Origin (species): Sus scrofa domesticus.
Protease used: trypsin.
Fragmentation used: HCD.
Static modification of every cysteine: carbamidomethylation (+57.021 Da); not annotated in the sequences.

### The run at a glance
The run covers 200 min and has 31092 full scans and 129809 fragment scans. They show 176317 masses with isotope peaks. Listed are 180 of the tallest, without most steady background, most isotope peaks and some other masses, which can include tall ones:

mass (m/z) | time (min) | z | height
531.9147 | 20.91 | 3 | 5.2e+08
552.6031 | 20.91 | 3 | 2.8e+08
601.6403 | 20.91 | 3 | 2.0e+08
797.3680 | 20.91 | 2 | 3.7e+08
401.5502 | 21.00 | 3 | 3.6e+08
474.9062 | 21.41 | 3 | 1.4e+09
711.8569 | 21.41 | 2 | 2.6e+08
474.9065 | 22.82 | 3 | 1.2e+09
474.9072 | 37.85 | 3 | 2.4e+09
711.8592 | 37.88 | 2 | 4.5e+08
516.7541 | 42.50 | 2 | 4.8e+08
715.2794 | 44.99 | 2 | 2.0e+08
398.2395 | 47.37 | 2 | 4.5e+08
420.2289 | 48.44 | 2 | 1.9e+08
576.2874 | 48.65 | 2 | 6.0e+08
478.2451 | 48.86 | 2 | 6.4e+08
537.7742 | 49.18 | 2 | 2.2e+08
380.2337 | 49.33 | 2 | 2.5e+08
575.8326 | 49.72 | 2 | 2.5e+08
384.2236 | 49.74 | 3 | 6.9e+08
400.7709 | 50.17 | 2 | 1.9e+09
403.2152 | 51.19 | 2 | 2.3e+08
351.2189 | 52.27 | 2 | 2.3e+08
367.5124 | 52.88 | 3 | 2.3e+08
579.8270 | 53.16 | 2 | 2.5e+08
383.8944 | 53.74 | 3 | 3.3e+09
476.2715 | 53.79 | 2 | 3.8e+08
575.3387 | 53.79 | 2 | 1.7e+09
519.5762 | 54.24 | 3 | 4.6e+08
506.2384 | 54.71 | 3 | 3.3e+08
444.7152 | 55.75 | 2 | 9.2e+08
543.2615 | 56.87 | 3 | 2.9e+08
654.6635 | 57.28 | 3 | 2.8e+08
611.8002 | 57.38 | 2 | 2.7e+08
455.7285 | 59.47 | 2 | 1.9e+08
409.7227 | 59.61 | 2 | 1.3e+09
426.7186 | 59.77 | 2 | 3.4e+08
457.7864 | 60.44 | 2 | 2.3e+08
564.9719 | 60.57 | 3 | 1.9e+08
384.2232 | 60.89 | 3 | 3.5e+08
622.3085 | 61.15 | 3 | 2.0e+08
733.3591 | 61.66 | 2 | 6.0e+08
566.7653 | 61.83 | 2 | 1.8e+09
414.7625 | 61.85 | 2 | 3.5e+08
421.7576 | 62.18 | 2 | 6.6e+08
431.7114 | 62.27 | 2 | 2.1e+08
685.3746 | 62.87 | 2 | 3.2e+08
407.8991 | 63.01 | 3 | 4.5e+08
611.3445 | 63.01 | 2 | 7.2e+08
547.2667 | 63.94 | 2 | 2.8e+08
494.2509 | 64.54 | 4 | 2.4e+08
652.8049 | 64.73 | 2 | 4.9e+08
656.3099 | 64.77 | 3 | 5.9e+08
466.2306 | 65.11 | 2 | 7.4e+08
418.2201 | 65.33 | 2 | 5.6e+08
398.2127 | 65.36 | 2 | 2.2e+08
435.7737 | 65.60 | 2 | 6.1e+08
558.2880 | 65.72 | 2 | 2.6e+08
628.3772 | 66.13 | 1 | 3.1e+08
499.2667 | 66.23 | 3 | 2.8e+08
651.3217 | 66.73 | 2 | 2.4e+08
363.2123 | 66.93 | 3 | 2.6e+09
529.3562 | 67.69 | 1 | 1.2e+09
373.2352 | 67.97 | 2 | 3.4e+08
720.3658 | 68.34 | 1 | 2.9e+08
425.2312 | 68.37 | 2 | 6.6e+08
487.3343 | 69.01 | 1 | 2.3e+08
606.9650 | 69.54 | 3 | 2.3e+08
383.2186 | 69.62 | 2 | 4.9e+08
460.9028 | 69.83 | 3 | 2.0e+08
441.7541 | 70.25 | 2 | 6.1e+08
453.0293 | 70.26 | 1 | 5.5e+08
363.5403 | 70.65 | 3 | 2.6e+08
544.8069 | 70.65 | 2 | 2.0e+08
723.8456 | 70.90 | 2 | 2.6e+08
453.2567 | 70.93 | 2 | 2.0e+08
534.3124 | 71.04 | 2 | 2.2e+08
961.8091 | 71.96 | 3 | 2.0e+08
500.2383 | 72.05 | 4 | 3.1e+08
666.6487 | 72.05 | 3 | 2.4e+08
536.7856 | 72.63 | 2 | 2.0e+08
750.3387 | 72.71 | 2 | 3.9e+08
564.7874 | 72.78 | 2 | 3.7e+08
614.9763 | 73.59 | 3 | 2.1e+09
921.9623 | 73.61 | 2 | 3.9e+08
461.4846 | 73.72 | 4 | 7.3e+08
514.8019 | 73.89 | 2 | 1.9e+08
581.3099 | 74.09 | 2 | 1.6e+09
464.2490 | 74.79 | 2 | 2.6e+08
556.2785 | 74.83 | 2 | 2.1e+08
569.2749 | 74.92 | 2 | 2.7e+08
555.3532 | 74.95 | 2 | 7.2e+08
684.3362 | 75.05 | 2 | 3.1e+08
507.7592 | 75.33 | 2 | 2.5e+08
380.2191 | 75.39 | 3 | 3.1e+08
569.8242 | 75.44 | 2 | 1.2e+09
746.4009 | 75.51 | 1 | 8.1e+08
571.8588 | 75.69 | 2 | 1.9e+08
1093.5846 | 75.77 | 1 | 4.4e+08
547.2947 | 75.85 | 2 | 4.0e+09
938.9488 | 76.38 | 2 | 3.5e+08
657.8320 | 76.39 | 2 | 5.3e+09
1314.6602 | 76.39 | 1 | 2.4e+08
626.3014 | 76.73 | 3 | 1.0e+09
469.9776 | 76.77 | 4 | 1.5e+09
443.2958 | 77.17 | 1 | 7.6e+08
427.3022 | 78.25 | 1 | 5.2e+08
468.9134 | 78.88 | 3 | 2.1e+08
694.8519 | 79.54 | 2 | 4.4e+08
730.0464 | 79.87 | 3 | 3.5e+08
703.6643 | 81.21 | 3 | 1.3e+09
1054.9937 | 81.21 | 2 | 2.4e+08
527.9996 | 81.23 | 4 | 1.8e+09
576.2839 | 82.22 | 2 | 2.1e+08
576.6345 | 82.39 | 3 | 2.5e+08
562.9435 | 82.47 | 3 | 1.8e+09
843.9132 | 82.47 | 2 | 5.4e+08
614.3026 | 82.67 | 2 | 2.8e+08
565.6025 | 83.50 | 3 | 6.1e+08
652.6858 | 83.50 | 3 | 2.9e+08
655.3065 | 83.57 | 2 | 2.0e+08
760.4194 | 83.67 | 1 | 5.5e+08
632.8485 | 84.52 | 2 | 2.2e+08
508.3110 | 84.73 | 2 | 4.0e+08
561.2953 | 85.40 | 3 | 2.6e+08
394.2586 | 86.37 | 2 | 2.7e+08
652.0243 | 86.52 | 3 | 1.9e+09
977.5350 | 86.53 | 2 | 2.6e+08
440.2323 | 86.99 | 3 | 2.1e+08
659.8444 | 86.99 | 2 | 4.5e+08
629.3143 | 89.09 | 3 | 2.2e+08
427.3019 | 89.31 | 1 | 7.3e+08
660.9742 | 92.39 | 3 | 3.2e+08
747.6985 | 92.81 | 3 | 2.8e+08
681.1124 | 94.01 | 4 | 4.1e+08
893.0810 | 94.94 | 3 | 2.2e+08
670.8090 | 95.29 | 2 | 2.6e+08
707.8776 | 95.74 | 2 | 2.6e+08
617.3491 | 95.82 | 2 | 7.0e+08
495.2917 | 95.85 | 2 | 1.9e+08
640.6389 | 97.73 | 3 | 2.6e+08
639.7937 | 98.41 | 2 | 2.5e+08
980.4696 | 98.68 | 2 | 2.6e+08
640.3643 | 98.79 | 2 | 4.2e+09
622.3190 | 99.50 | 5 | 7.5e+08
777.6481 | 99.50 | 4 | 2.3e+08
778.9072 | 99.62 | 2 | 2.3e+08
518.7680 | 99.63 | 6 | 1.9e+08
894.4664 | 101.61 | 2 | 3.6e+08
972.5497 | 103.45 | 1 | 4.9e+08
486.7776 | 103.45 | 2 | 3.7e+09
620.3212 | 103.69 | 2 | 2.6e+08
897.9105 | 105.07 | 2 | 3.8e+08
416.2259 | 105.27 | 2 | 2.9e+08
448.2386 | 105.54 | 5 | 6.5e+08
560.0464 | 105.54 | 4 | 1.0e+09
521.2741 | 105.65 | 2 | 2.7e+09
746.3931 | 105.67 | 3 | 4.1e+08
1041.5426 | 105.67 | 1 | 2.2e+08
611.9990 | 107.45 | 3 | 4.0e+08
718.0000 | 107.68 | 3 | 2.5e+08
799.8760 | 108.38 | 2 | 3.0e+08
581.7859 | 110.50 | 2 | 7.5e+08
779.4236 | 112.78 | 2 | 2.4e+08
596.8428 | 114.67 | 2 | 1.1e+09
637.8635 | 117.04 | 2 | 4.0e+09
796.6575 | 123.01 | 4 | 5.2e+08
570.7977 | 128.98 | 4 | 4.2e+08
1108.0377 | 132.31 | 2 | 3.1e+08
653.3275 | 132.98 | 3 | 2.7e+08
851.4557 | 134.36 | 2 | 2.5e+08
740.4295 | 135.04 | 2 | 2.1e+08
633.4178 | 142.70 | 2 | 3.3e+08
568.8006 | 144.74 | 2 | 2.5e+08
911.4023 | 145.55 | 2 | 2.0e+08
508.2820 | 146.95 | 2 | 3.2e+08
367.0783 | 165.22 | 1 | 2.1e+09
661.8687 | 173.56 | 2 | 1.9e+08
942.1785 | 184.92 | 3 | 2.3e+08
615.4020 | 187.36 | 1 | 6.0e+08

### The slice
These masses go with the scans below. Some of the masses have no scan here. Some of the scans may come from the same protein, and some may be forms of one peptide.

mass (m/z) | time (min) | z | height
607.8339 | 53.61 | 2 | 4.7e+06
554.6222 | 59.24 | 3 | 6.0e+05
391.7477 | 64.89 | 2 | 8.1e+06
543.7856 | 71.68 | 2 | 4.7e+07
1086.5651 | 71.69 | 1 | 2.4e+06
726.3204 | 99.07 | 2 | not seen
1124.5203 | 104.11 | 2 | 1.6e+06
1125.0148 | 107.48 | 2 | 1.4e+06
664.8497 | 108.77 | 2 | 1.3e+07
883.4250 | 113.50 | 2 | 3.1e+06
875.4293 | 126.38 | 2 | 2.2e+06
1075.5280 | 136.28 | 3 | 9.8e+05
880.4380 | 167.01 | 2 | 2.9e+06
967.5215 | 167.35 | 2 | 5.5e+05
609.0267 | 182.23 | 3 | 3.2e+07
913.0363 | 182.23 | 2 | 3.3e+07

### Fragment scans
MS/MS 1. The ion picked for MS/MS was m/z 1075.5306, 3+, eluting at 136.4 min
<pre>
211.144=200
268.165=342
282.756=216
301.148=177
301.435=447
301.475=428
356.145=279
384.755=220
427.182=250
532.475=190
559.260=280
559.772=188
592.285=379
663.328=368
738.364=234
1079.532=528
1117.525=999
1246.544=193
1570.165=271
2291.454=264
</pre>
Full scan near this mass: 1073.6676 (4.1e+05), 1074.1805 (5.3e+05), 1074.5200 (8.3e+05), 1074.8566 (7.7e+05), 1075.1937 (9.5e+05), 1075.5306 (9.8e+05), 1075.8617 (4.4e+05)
Identified fragments: y_5 (592.29) | y_6 +A (663.33) | y_10 (1117.53) | b_4 (427.18) | b_7 +PTI (738.36) | b_10 +QVN (1079.53) | internal PL (211.14) | internal PLG (268.17) | internal SVN (301.15) | internal PEE (356.15)
Likeliest peptide: APEEPTIQVNPLGISVNSEEPEEVATCVGR as its M+3 isotope
Certainty: 0.60
Lower-ranked matches: something unlisted [0.40]
Protein: Cell surface glycoprotein MUC18 (MCAM, A0A8D0R2S8), if the peptide is right

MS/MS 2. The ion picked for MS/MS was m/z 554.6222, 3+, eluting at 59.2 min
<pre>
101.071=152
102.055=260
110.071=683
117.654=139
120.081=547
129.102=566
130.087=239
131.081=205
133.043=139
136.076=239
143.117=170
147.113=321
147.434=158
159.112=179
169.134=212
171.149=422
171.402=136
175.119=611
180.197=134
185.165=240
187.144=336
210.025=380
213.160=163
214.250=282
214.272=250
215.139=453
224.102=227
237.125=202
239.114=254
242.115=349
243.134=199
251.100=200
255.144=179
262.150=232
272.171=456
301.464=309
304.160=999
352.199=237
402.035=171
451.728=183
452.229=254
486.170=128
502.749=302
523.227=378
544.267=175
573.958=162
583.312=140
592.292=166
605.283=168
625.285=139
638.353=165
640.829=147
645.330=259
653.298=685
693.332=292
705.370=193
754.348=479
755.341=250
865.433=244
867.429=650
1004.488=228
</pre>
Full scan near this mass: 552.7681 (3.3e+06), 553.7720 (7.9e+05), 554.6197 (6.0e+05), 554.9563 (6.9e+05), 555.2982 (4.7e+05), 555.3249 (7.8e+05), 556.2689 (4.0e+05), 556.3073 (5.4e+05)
Identified fragments: y_1 +R (175.12) | y_2 +E (304.16) | y_5 +PHD (653.30) | y_6 +T (754.35) | y_7 +I (867.43) | y_8 +H (1004.49) | y_8^2 (502.75) | y_11^2 +ALT (645.33) | y_9-H2O^2 (544.27) | b_3-H2O (242.12) | a_2 (131.08) | internal LTH (352.20) | imm. E (102.06) | imm. H (110.07)
Likeliest peptide: GTTLALTHITPHDER
Certainty: 0.99
Protein: Cell surface glycoprotein MUC18 (MCAM, A0A8D0R2S8)

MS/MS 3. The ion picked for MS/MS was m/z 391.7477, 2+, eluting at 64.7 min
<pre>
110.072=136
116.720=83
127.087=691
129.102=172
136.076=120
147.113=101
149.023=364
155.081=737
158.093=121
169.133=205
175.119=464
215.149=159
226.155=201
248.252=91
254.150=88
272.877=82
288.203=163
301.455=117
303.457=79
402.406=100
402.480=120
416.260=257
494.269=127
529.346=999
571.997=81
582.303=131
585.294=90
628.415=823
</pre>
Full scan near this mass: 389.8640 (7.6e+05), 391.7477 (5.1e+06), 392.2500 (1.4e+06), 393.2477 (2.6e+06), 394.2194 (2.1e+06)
Identified fragments: y_1 +R (175.12) | y_2 +L (288.20) | y_3 +Q (416.26) | y_4 +L (529.35) | y_5 +V (628.42) | b_2 +GP (155.08) | b_3 +V (254.15) | y_1-NH3 (158.09) | a_2 (127.09) | a_3 (226.16)
Likeliest peptide: GPVLQLR
Certainty: 0.99
Protein: Cell surface glycoprotein MUC18 (MCAM, A0A8D0R2S8)

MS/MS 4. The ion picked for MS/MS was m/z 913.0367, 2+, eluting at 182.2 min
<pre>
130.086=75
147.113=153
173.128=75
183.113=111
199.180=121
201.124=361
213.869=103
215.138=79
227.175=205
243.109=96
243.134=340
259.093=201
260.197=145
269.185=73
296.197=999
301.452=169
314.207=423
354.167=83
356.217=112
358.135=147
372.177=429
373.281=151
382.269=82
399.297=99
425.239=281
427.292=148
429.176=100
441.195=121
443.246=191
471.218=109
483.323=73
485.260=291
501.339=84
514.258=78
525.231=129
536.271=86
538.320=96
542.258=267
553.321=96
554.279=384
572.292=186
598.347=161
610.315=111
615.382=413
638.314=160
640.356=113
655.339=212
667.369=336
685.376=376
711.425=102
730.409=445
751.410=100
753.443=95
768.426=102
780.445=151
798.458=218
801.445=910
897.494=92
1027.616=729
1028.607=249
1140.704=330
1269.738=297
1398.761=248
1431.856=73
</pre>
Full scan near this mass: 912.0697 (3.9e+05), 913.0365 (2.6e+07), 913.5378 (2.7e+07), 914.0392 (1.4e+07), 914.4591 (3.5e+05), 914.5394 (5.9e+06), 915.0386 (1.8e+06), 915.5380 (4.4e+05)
Identified fragments: y_1 +K (147.11) | y_2 +L (260.20) | y_3 +L (373.28) | y_4 +Q (501.34) | y_5 +N (615.38) | y_6 +D (730.41) | y_7 +A (801.45) | y_9 +IL (1027.62) | y_10 +L (1140.70) | y_11 +E (1269.74) | b_2 +LS (201.12) | b_3 +L (314.21) | b_4 +L (427.29) | b_6 +EE (685.38) | b_7 +L (798.46) | y_1-NH3 (130.09) | b_2-H2O (183.11) | b_3-H2O (296.20) | b_5-H2O (538.32) | b_6-H2O (667.37) | b_7-H2O (780.45) | a_2 (173.13) | a_4 (399.30) | internal LL-CO (199.18) | internal LE-CO (215.14) | internal LL (227.18) | internal NQ (243.11) | internal LE (243.13) | internal EE (259.09) | internal LEE-H2O (354.17) | internal LLE (356.22) | internal DNQ (358.14) | internal LEE (372.18) | internal ADNQ (429.18) | internal DNQL (471.22) | internal LLEE (485.26)
Likeliest peptide: LSLLEELILADNQLLK
Certainty: 0.99
Protein: Mimecan (OGN, A0A8D0X3E2)

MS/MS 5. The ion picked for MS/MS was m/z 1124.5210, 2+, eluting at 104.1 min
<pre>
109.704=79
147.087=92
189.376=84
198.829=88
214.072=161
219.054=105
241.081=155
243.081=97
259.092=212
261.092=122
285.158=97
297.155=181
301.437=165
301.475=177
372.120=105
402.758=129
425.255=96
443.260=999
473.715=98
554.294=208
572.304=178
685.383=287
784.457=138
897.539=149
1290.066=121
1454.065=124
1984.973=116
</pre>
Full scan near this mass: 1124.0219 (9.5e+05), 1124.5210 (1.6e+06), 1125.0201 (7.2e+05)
Identified fragments: y_4 (443.26) | y_5 +E (572.30) | y_6 +L (685.38) | y_7 +V (784.46) | y_8 +L (897.54) | b_2 +EM (261.09) | y_5-H2O (554.29) | b_2-H2O (243.08) | b_3-H2O (372.12) | internal EE-H2O (241.08) | internal EE (259.09) | internal PAQ (297.16)
Likeliest peptide: EMEEESTDDNGILVLEPAQK as its M+1 isotope
Certainty: 0.85
Lower-ranked matches: something unlisted [0.15]
Protein: Cell surface glycoprotein MUC18 (MCAM, A0A8D0R2S8)

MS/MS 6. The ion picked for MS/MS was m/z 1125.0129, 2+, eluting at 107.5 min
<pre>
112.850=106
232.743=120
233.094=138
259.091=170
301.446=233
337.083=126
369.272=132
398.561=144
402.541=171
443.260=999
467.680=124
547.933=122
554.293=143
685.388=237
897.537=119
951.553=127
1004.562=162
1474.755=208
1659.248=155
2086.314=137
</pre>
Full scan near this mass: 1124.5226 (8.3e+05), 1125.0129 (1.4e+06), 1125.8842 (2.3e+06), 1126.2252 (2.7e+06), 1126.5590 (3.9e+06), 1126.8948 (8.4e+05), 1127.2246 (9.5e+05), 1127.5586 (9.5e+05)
Identified fragments: y_4 (443.26) | y_6 +LE (685.39) | y_8 +LV (897.54) | y_5-H2O (554.29) | a_2 (233.09) | internal EE (259.09)
Likeliest peptide: EMEEESTDDN[Deamidated]GILVLEPAQK as its M+1 isotope
Certainty: 0.60
Lower-ranked matches: something unlisted [0.40]
Protein: Cell surface glycoprotein MUC18 (MCAM, A0A8D0R2S8), if the peptide is right

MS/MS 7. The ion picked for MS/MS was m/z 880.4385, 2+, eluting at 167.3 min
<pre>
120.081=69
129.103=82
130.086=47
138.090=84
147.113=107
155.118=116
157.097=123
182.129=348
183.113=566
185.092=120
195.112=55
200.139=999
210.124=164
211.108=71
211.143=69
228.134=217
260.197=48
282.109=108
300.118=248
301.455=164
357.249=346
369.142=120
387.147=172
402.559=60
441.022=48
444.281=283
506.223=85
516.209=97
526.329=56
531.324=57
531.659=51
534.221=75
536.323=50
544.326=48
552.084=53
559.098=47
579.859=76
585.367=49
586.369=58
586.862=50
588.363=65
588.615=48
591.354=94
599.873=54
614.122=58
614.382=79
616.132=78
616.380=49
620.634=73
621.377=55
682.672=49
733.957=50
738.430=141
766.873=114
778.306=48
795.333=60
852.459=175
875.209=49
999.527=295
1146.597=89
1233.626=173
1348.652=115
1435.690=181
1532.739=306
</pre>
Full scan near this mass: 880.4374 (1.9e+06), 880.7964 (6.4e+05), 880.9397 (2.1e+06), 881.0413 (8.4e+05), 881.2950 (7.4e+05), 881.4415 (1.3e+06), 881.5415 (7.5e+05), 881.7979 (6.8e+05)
Identified fragments: y_1 +K (147.11) | y_2 +L (260.20) | y_3 +P (357.25) | y_4 +S (444.28) | y_5 +F (591.35) | y_7 +NF (852.46) | y_8 +F (999.53) | y_9 +F (1146.60) | y_10 +S (1233.63) | y_11 +D (1348.65) | y_12 +S (1435.69) | y_13 +P (1532.74) | y_13^2 (766.87) | b_2 +QV (228.13) | y_1-H2O (129.10) | y_1-NH3 (130.09) | b_2-H2O (210.12) | b_2-NH3 (211.11) | a_2 (200.14) | internal PS-CO (157.10) | internal PS (185.09) | internal PL (211.14) | internal PSD-H2O (282.11) | internal PSD (300.12) | internal PSDS (387.15) | internal PSDSF (534.22) | imm. F (120.08)
Likeliest peptide: QVPSDSFFNFFSPLK
Certainty: 0.99
Protein: Nucleosome assembly protein 1 like 4 (NAP1L4, A0A5G2QGC0)

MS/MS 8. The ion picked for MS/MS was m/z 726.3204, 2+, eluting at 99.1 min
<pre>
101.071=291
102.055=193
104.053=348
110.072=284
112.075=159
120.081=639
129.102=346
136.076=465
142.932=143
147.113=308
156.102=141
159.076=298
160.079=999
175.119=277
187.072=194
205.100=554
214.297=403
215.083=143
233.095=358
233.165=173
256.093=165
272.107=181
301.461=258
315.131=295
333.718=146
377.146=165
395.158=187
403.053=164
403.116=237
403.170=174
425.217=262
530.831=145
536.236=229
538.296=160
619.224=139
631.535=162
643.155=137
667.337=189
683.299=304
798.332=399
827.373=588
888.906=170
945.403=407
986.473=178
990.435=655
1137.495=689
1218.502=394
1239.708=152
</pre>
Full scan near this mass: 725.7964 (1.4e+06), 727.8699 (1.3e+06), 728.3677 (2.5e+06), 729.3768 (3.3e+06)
Identified fragments: y_1 +R (175.12) | y_3 +SY (425.22) | y_4 +L (538.30) | y_5 +E (667.34) | y_6 +C (827.37) | y_7 +Y (990.44) | y_8 +F (1137.50) | b_2 +DA (187.07) | b_3 +Q (315.13) | a_2 (159.08) | imm. Q (101.07) | imm. E (102.06) | imm. F (120.08) | imm. Y (136.08)
Likeliest peptide: DAQFYCELSYR
Certainty: 0.90
Protein: Cell surface glycoprotein MUC18 (MCAM, A0A8D0R2S8)

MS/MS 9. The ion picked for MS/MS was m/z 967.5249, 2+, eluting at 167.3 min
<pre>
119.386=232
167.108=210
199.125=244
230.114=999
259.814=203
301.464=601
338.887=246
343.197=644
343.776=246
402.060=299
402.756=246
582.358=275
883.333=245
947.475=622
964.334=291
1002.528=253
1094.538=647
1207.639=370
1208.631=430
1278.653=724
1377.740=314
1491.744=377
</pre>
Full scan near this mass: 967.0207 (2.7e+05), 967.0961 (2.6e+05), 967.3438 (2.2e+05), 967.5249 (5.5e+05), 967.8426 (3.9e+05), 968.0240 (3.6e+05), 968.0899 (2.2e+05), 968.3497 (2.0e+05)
Identified fragments: y_8 (947.48) | y_9 +F (1094.54) | y_10 +I (1207.64) | y_11 +A (1278.65) | y_12 +V (1377.74) | b_2 +TQ (230.11) | b_3 +L (343.20)
Likeliest peptide: TQLVNVAIFGSPWMTLR as its M+1 isotope
Certainty: 0.90
Protein: Cell surface glycoprotein MUC18 (MCAM, A0A8D0R2S8)

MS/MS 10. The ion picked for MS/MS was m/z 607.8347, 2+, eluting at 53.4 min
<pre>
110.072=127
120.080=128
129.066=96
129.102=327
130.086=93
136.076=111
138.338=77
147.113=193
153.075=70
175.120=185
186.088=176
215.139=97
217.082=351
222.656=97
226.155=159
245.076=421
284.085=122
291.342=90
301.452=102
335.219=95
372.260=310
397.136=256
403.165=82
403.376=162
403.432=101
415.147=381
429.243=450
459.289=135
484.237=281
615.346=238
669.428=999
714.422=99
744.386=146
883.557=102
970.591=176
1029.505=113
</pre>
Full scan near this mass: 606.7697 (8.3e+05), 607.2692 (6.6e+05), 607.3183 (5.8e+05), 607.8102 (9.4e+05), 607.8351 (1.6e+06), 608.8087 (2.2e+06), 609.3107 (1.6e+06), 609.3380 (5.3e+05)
Identified fragments: y_1 +K (147.11) | y_3 +PK (372.26) | y_4 +S (459.29) | y_6 +PL (669.43) | y_6^2 (335.22) | y_8 +TI (883.56) | y_9 +S (970.59) | b_2 +DE (245.08) | y_1-H2O (129.10) | y_1-NH3 (130.09) | b_4-H2O (415.15) | a_2 (217.08) | internal TI (215.14) | internal PK (226.16)
Likeliest peptide: DESTIPLSPKK
Certainty: 0.99
Protein: Mimecan (OGN, A0A8D0X3E2)

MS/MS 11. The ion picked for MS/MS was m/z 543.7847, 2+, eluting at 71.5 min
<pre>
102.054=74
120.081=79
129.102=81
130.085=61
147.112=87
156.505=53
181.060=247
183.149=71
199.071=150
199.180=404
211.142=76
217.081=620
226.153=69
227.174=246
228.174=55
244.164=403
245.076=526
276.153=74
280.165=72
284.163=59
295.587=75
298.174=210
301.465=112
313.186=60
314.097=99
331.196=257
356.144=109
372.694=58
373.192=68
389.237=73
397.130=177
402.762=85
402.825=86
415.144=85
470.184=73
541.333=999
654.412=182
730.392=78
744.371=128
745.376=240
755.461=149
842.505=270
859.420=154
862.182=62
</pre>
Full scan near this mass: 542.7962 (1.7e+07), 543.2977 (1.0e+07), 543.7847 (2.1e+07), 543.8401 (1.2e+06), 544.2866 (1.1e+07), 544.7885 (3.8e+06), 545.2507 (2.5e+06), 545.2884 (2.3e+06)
Relative to scan 10, this peptide measures about 128.10 Da lighter. Shared peaks include scan 10's b_2 and y_1. Moved by the same mass: scan 10's y_3 to 244.16 (y_2 here), y_4 to 331.20 (y_3 here), y_6 to 541.33 (y_5 here), y_8 to 755.46 (y_7 here).
Identified fragments: y_1 +K (147.11) | y_2 +P (244.16) | y_3 +S (331.20) | y_5 +PL (541.33) | y_6 +I (654.41) | y_7 +T (755.46) | b_2 +DE (245.08) | y_1-H2O (129.10) | y_1-NH3 (130.09) | y_2-H2O (226.15) | y_3-H2O (313.19) | b_3-H2O (314.10) | b_4-H2O (415.14) | a_2 (217.08) | internal IP-CO (183.15) | internal IP (211.14) | internal PLS-H2O (280.17) | internal PLS (298.17) | imm. E (102.05)
Likeliest peptide: DESTIPLSPK
Certainty: 0.99
Protein: Mimecan (OGN, A0A8D0X3E2)

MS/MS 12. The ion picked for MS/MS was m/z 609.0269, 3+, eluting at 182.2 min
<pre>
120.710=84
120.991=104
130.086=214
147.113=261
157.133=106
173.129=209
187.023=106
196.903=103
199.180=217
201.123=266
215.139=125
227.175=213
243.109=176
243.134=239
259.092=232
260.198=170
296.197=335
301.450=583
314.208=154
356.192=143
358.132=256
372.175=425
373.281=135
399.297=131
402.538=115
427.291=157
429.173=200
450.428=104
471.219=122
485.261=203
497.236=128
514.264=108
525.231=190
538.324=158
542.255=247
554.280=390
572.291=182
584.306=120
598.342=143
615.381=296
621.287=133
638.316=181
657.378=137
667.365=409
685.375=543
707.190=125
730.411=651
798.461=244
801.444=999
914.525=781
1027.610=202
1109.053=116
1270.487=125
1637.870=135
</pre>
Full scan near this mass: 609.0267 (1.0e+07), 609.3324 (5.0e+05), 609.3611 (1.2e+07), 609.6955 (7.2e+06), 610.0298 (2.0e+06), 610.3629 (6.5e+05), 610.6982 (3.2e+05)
Same neutral mass as scan 4, in a different charge state and at about the same time. Shared peaks include that scan's b_7, y_1, y_2, y_3, y_5, y_6, y_7 and y_9.
Identified fragments: y_1 +K (147.11) | y_2 +L (260.20) | y_3 +L (373.28) | y_5 +NQ (615.38) | y_6 +D (730.41) | y_7 +A (801.44) | y_8 +L (914.53) | y_9 +I (1027.61) | b_2 +LS (201.12) | b_3 +L (314.21) | b_4 +L (427.29) | b_6 +EE (685.38) | b_7 +L (798.46) | y_1-NH3 (130.09) | b_3-H2O (296.20) | b_5-H2O (538.32) | b_6-H2O (667.37) | a_2 (173.13) | a_4 (399.30) | a_6 (657.38) | internal LL-CO (199.18) | internal LE-CO (215.14) | internal LL (227.18) | internal NQ (243.11) | internal LE (243.13) | internal EE (259.09) | internal NQL (356.19) | internal DNQ (358.13) | internal LEE (372.18) | internal ADNQ (429.17) | internal DNQL (471.22) | internal LLEE (485.26)
Likeliest peptide: LSLLEELILADNQLLK
Certainty: 0.99
Protein: Mimecan (OGN, A0A8D0X3E2)

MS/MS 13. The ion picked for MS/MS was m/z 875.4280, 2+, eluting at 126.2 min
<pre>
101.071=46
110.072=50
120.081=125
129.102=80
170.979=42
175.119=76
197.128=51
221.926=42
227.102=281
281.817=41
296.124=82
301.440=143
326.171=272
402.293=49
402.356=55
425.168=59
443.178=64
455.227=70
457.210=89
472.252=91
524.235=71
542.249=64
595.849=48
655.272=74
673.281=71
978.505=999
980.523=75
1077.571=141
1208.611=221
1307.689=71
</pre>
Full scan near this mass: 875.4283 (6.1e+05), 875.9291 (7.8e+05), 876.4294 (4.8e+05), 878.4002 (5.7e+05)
Identified fragments: y_1 +R (175.12) | y_4 +PAE (472.25) | y_8 (978.51) | y_9 +V (1077.57) | y_10 +M (1208.61) | y_11 +V (1307.69) | b_4 (443.18) | b_5 +V (542.25) | b_6 +M (673.28) | y_4-NH3 (455.23) | b_3-H2O (296.12) | b_4-H2O (425.17) | b_5-H2O (524.24) | b_6-H2O (655.27) | internal VP (197.13) | internal PE (227.10) | internal PEV (326.17) | internal PEVM (457.21) | imm. F (120.08)
Likeliest peptide: ESPEVMVPVFYPAER
Certainty: 0.90
Protein: Cell surface glycoprotein MUC18 (MCAM, A0A8D0R2S8)

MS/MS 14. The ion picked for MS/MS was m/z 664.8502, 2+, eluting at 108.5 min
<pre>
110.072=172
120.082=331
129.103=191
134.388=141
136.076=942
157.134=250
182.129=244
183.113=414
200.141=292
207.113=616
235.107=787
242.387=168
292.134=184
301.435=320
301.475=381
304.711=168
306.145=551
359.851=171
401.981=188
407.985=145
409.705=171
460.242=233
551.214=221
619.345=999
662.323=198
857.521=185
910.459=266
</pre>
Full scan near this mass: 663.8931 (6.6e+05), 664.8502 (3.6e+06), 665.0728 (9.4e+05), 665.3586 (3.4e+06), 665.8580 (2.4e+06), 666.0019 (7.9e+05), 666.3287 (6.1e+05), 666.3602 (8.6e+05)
Identified fragments: y_5 (619.35) | y_7 +YQ (910.46) | b_2 +YA (235.11) | b_3 +A (306.15) | y_1-H2O (129.10) | a_2 (207.11) | imm. F (120.08) | imm. Y (136.08)
Likeliest peptide: YAALYQPLFDK
Certainty: 0.65
Lower-ranked matches: something unlisted [0.35]
Protein: Nucleosome assembly protein 1 like 4 (NAP1L4, A0A5G2QGC0), if the peptide is right

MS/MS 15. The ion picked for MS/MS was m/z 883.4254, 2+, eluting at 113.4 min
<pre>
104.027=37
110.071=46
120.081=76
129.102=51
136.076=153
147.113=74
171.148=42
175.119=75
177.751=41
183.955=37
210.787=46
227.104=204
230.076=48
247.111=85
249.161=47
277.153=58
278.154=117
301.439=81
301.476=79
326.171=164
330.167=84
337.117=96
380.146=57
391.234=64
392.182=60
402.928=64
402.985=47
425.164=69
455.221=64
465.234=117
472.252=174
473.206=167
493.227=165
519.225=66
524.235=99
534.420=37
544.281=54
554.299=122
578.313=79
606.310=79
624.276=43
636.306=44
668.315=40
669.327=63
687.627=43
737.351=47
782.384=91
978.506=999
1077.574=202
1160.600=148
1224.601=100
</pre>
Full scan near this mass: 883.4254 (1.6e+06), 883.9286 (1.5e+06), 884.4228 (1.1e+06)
Against scan 13, the neutral mass is about 15.99 Da heavier. The peaks in common include scan 13's y_1, y_4, y_8 and y_9. Shifted by that mass: that scan's y_10 to 1224.60.
Identified fragments: y_1 +R (175.12) | y_4 +PAE (472.25) | y_6 +FY (782.38) | y_8 +PV (978.51) | y_9 +V (1077.57) | y_10 +M[Oxidation] (1224.60) | y_4-NH3 (455.22) | b_4-H2O (425.16) | b_5-H2O (524.24) | internal PE (227.10) | internal VM[Oxidation] (247.11) | internal PEV (326.17) | internal PEVM[Oxidation] (473.21) | internal PEVM[Oxidation]VP (669.33) | imm. F (120.08) | imm. Y (136.08)
Likeliest peptide: ESPEVM[Oxidation]VPVFYPAER
Certainty: 0.90
Protein: Cell surface glycoprotein MUC18 (MCAM, A0A8D0R2S8)

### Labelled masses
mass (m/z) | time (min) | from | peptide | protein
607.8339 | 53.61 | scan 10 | DESTIPLSPKK | OGN
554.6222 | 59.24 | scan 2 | GTTLALTHITPHDER | MCAM
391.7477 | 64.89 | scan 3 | GPVLQLR | MCAM
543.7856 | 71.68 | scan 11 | DESTIPLSPK | OGN
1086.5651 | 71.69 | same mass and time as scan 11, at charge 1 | DESTIPLSPK | OGN
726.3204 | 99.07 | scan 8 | DAQFYCELSYR | MCAM
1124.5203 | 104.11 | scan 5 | EMEEESTDDNGILVLEPAQK as its M+1 isotope | MCAM
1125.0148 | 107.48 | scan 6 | EMEEESTDDN[Deamidated]GILVLEPAQK as its M+1 isotope (uncertain) | MCAM, if the peptide is right
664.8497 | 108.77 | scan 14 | YAALYQPLFDK (uncertain) | NAP1L4, if the peptide is right
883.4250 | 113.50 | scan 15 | ESPEVM[Oxidation]VPVFYPAER | MCAM
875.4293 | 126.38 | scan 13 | ESPEVMVPVFYPAER | MCAM
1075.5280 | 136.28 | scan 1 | APEEPTIQVNPLGISVNSEEPEEVATCVGR as its M+3 isotope (uncertain) | MCAM, if the peptide is right
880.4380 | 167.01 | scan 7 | QVPSDSFFNFFSPLK | NAP1L4
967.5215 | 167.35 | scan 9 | TQLVNVAIFGSPWMTLR as its M+1 isotope | MCAM
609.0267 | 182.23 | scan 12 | LSLLEELILADNQLLK | OGN
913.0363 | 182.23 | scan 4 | LSLLEELILADNQLLK | OGN

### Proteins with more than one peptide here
- Scans 2, 3, 5, 8, 9, 13 and 15: 6 peptides of Cell surface glycoprotein MUC18 (MCAM, A0A8D0R2S8). These scans cover residues 235-249, 355-365, 374-388, 430-449, 526-532 and 557-573 of its 733 residues. Scans 1 and 6 may belong here too.
- Scans 4, 10, 11 and 12: 3 peptides of Mimecan (OGN, A0A8D0X3E2). These scans cover residues 76-86 and 166-181 of its 298 residues.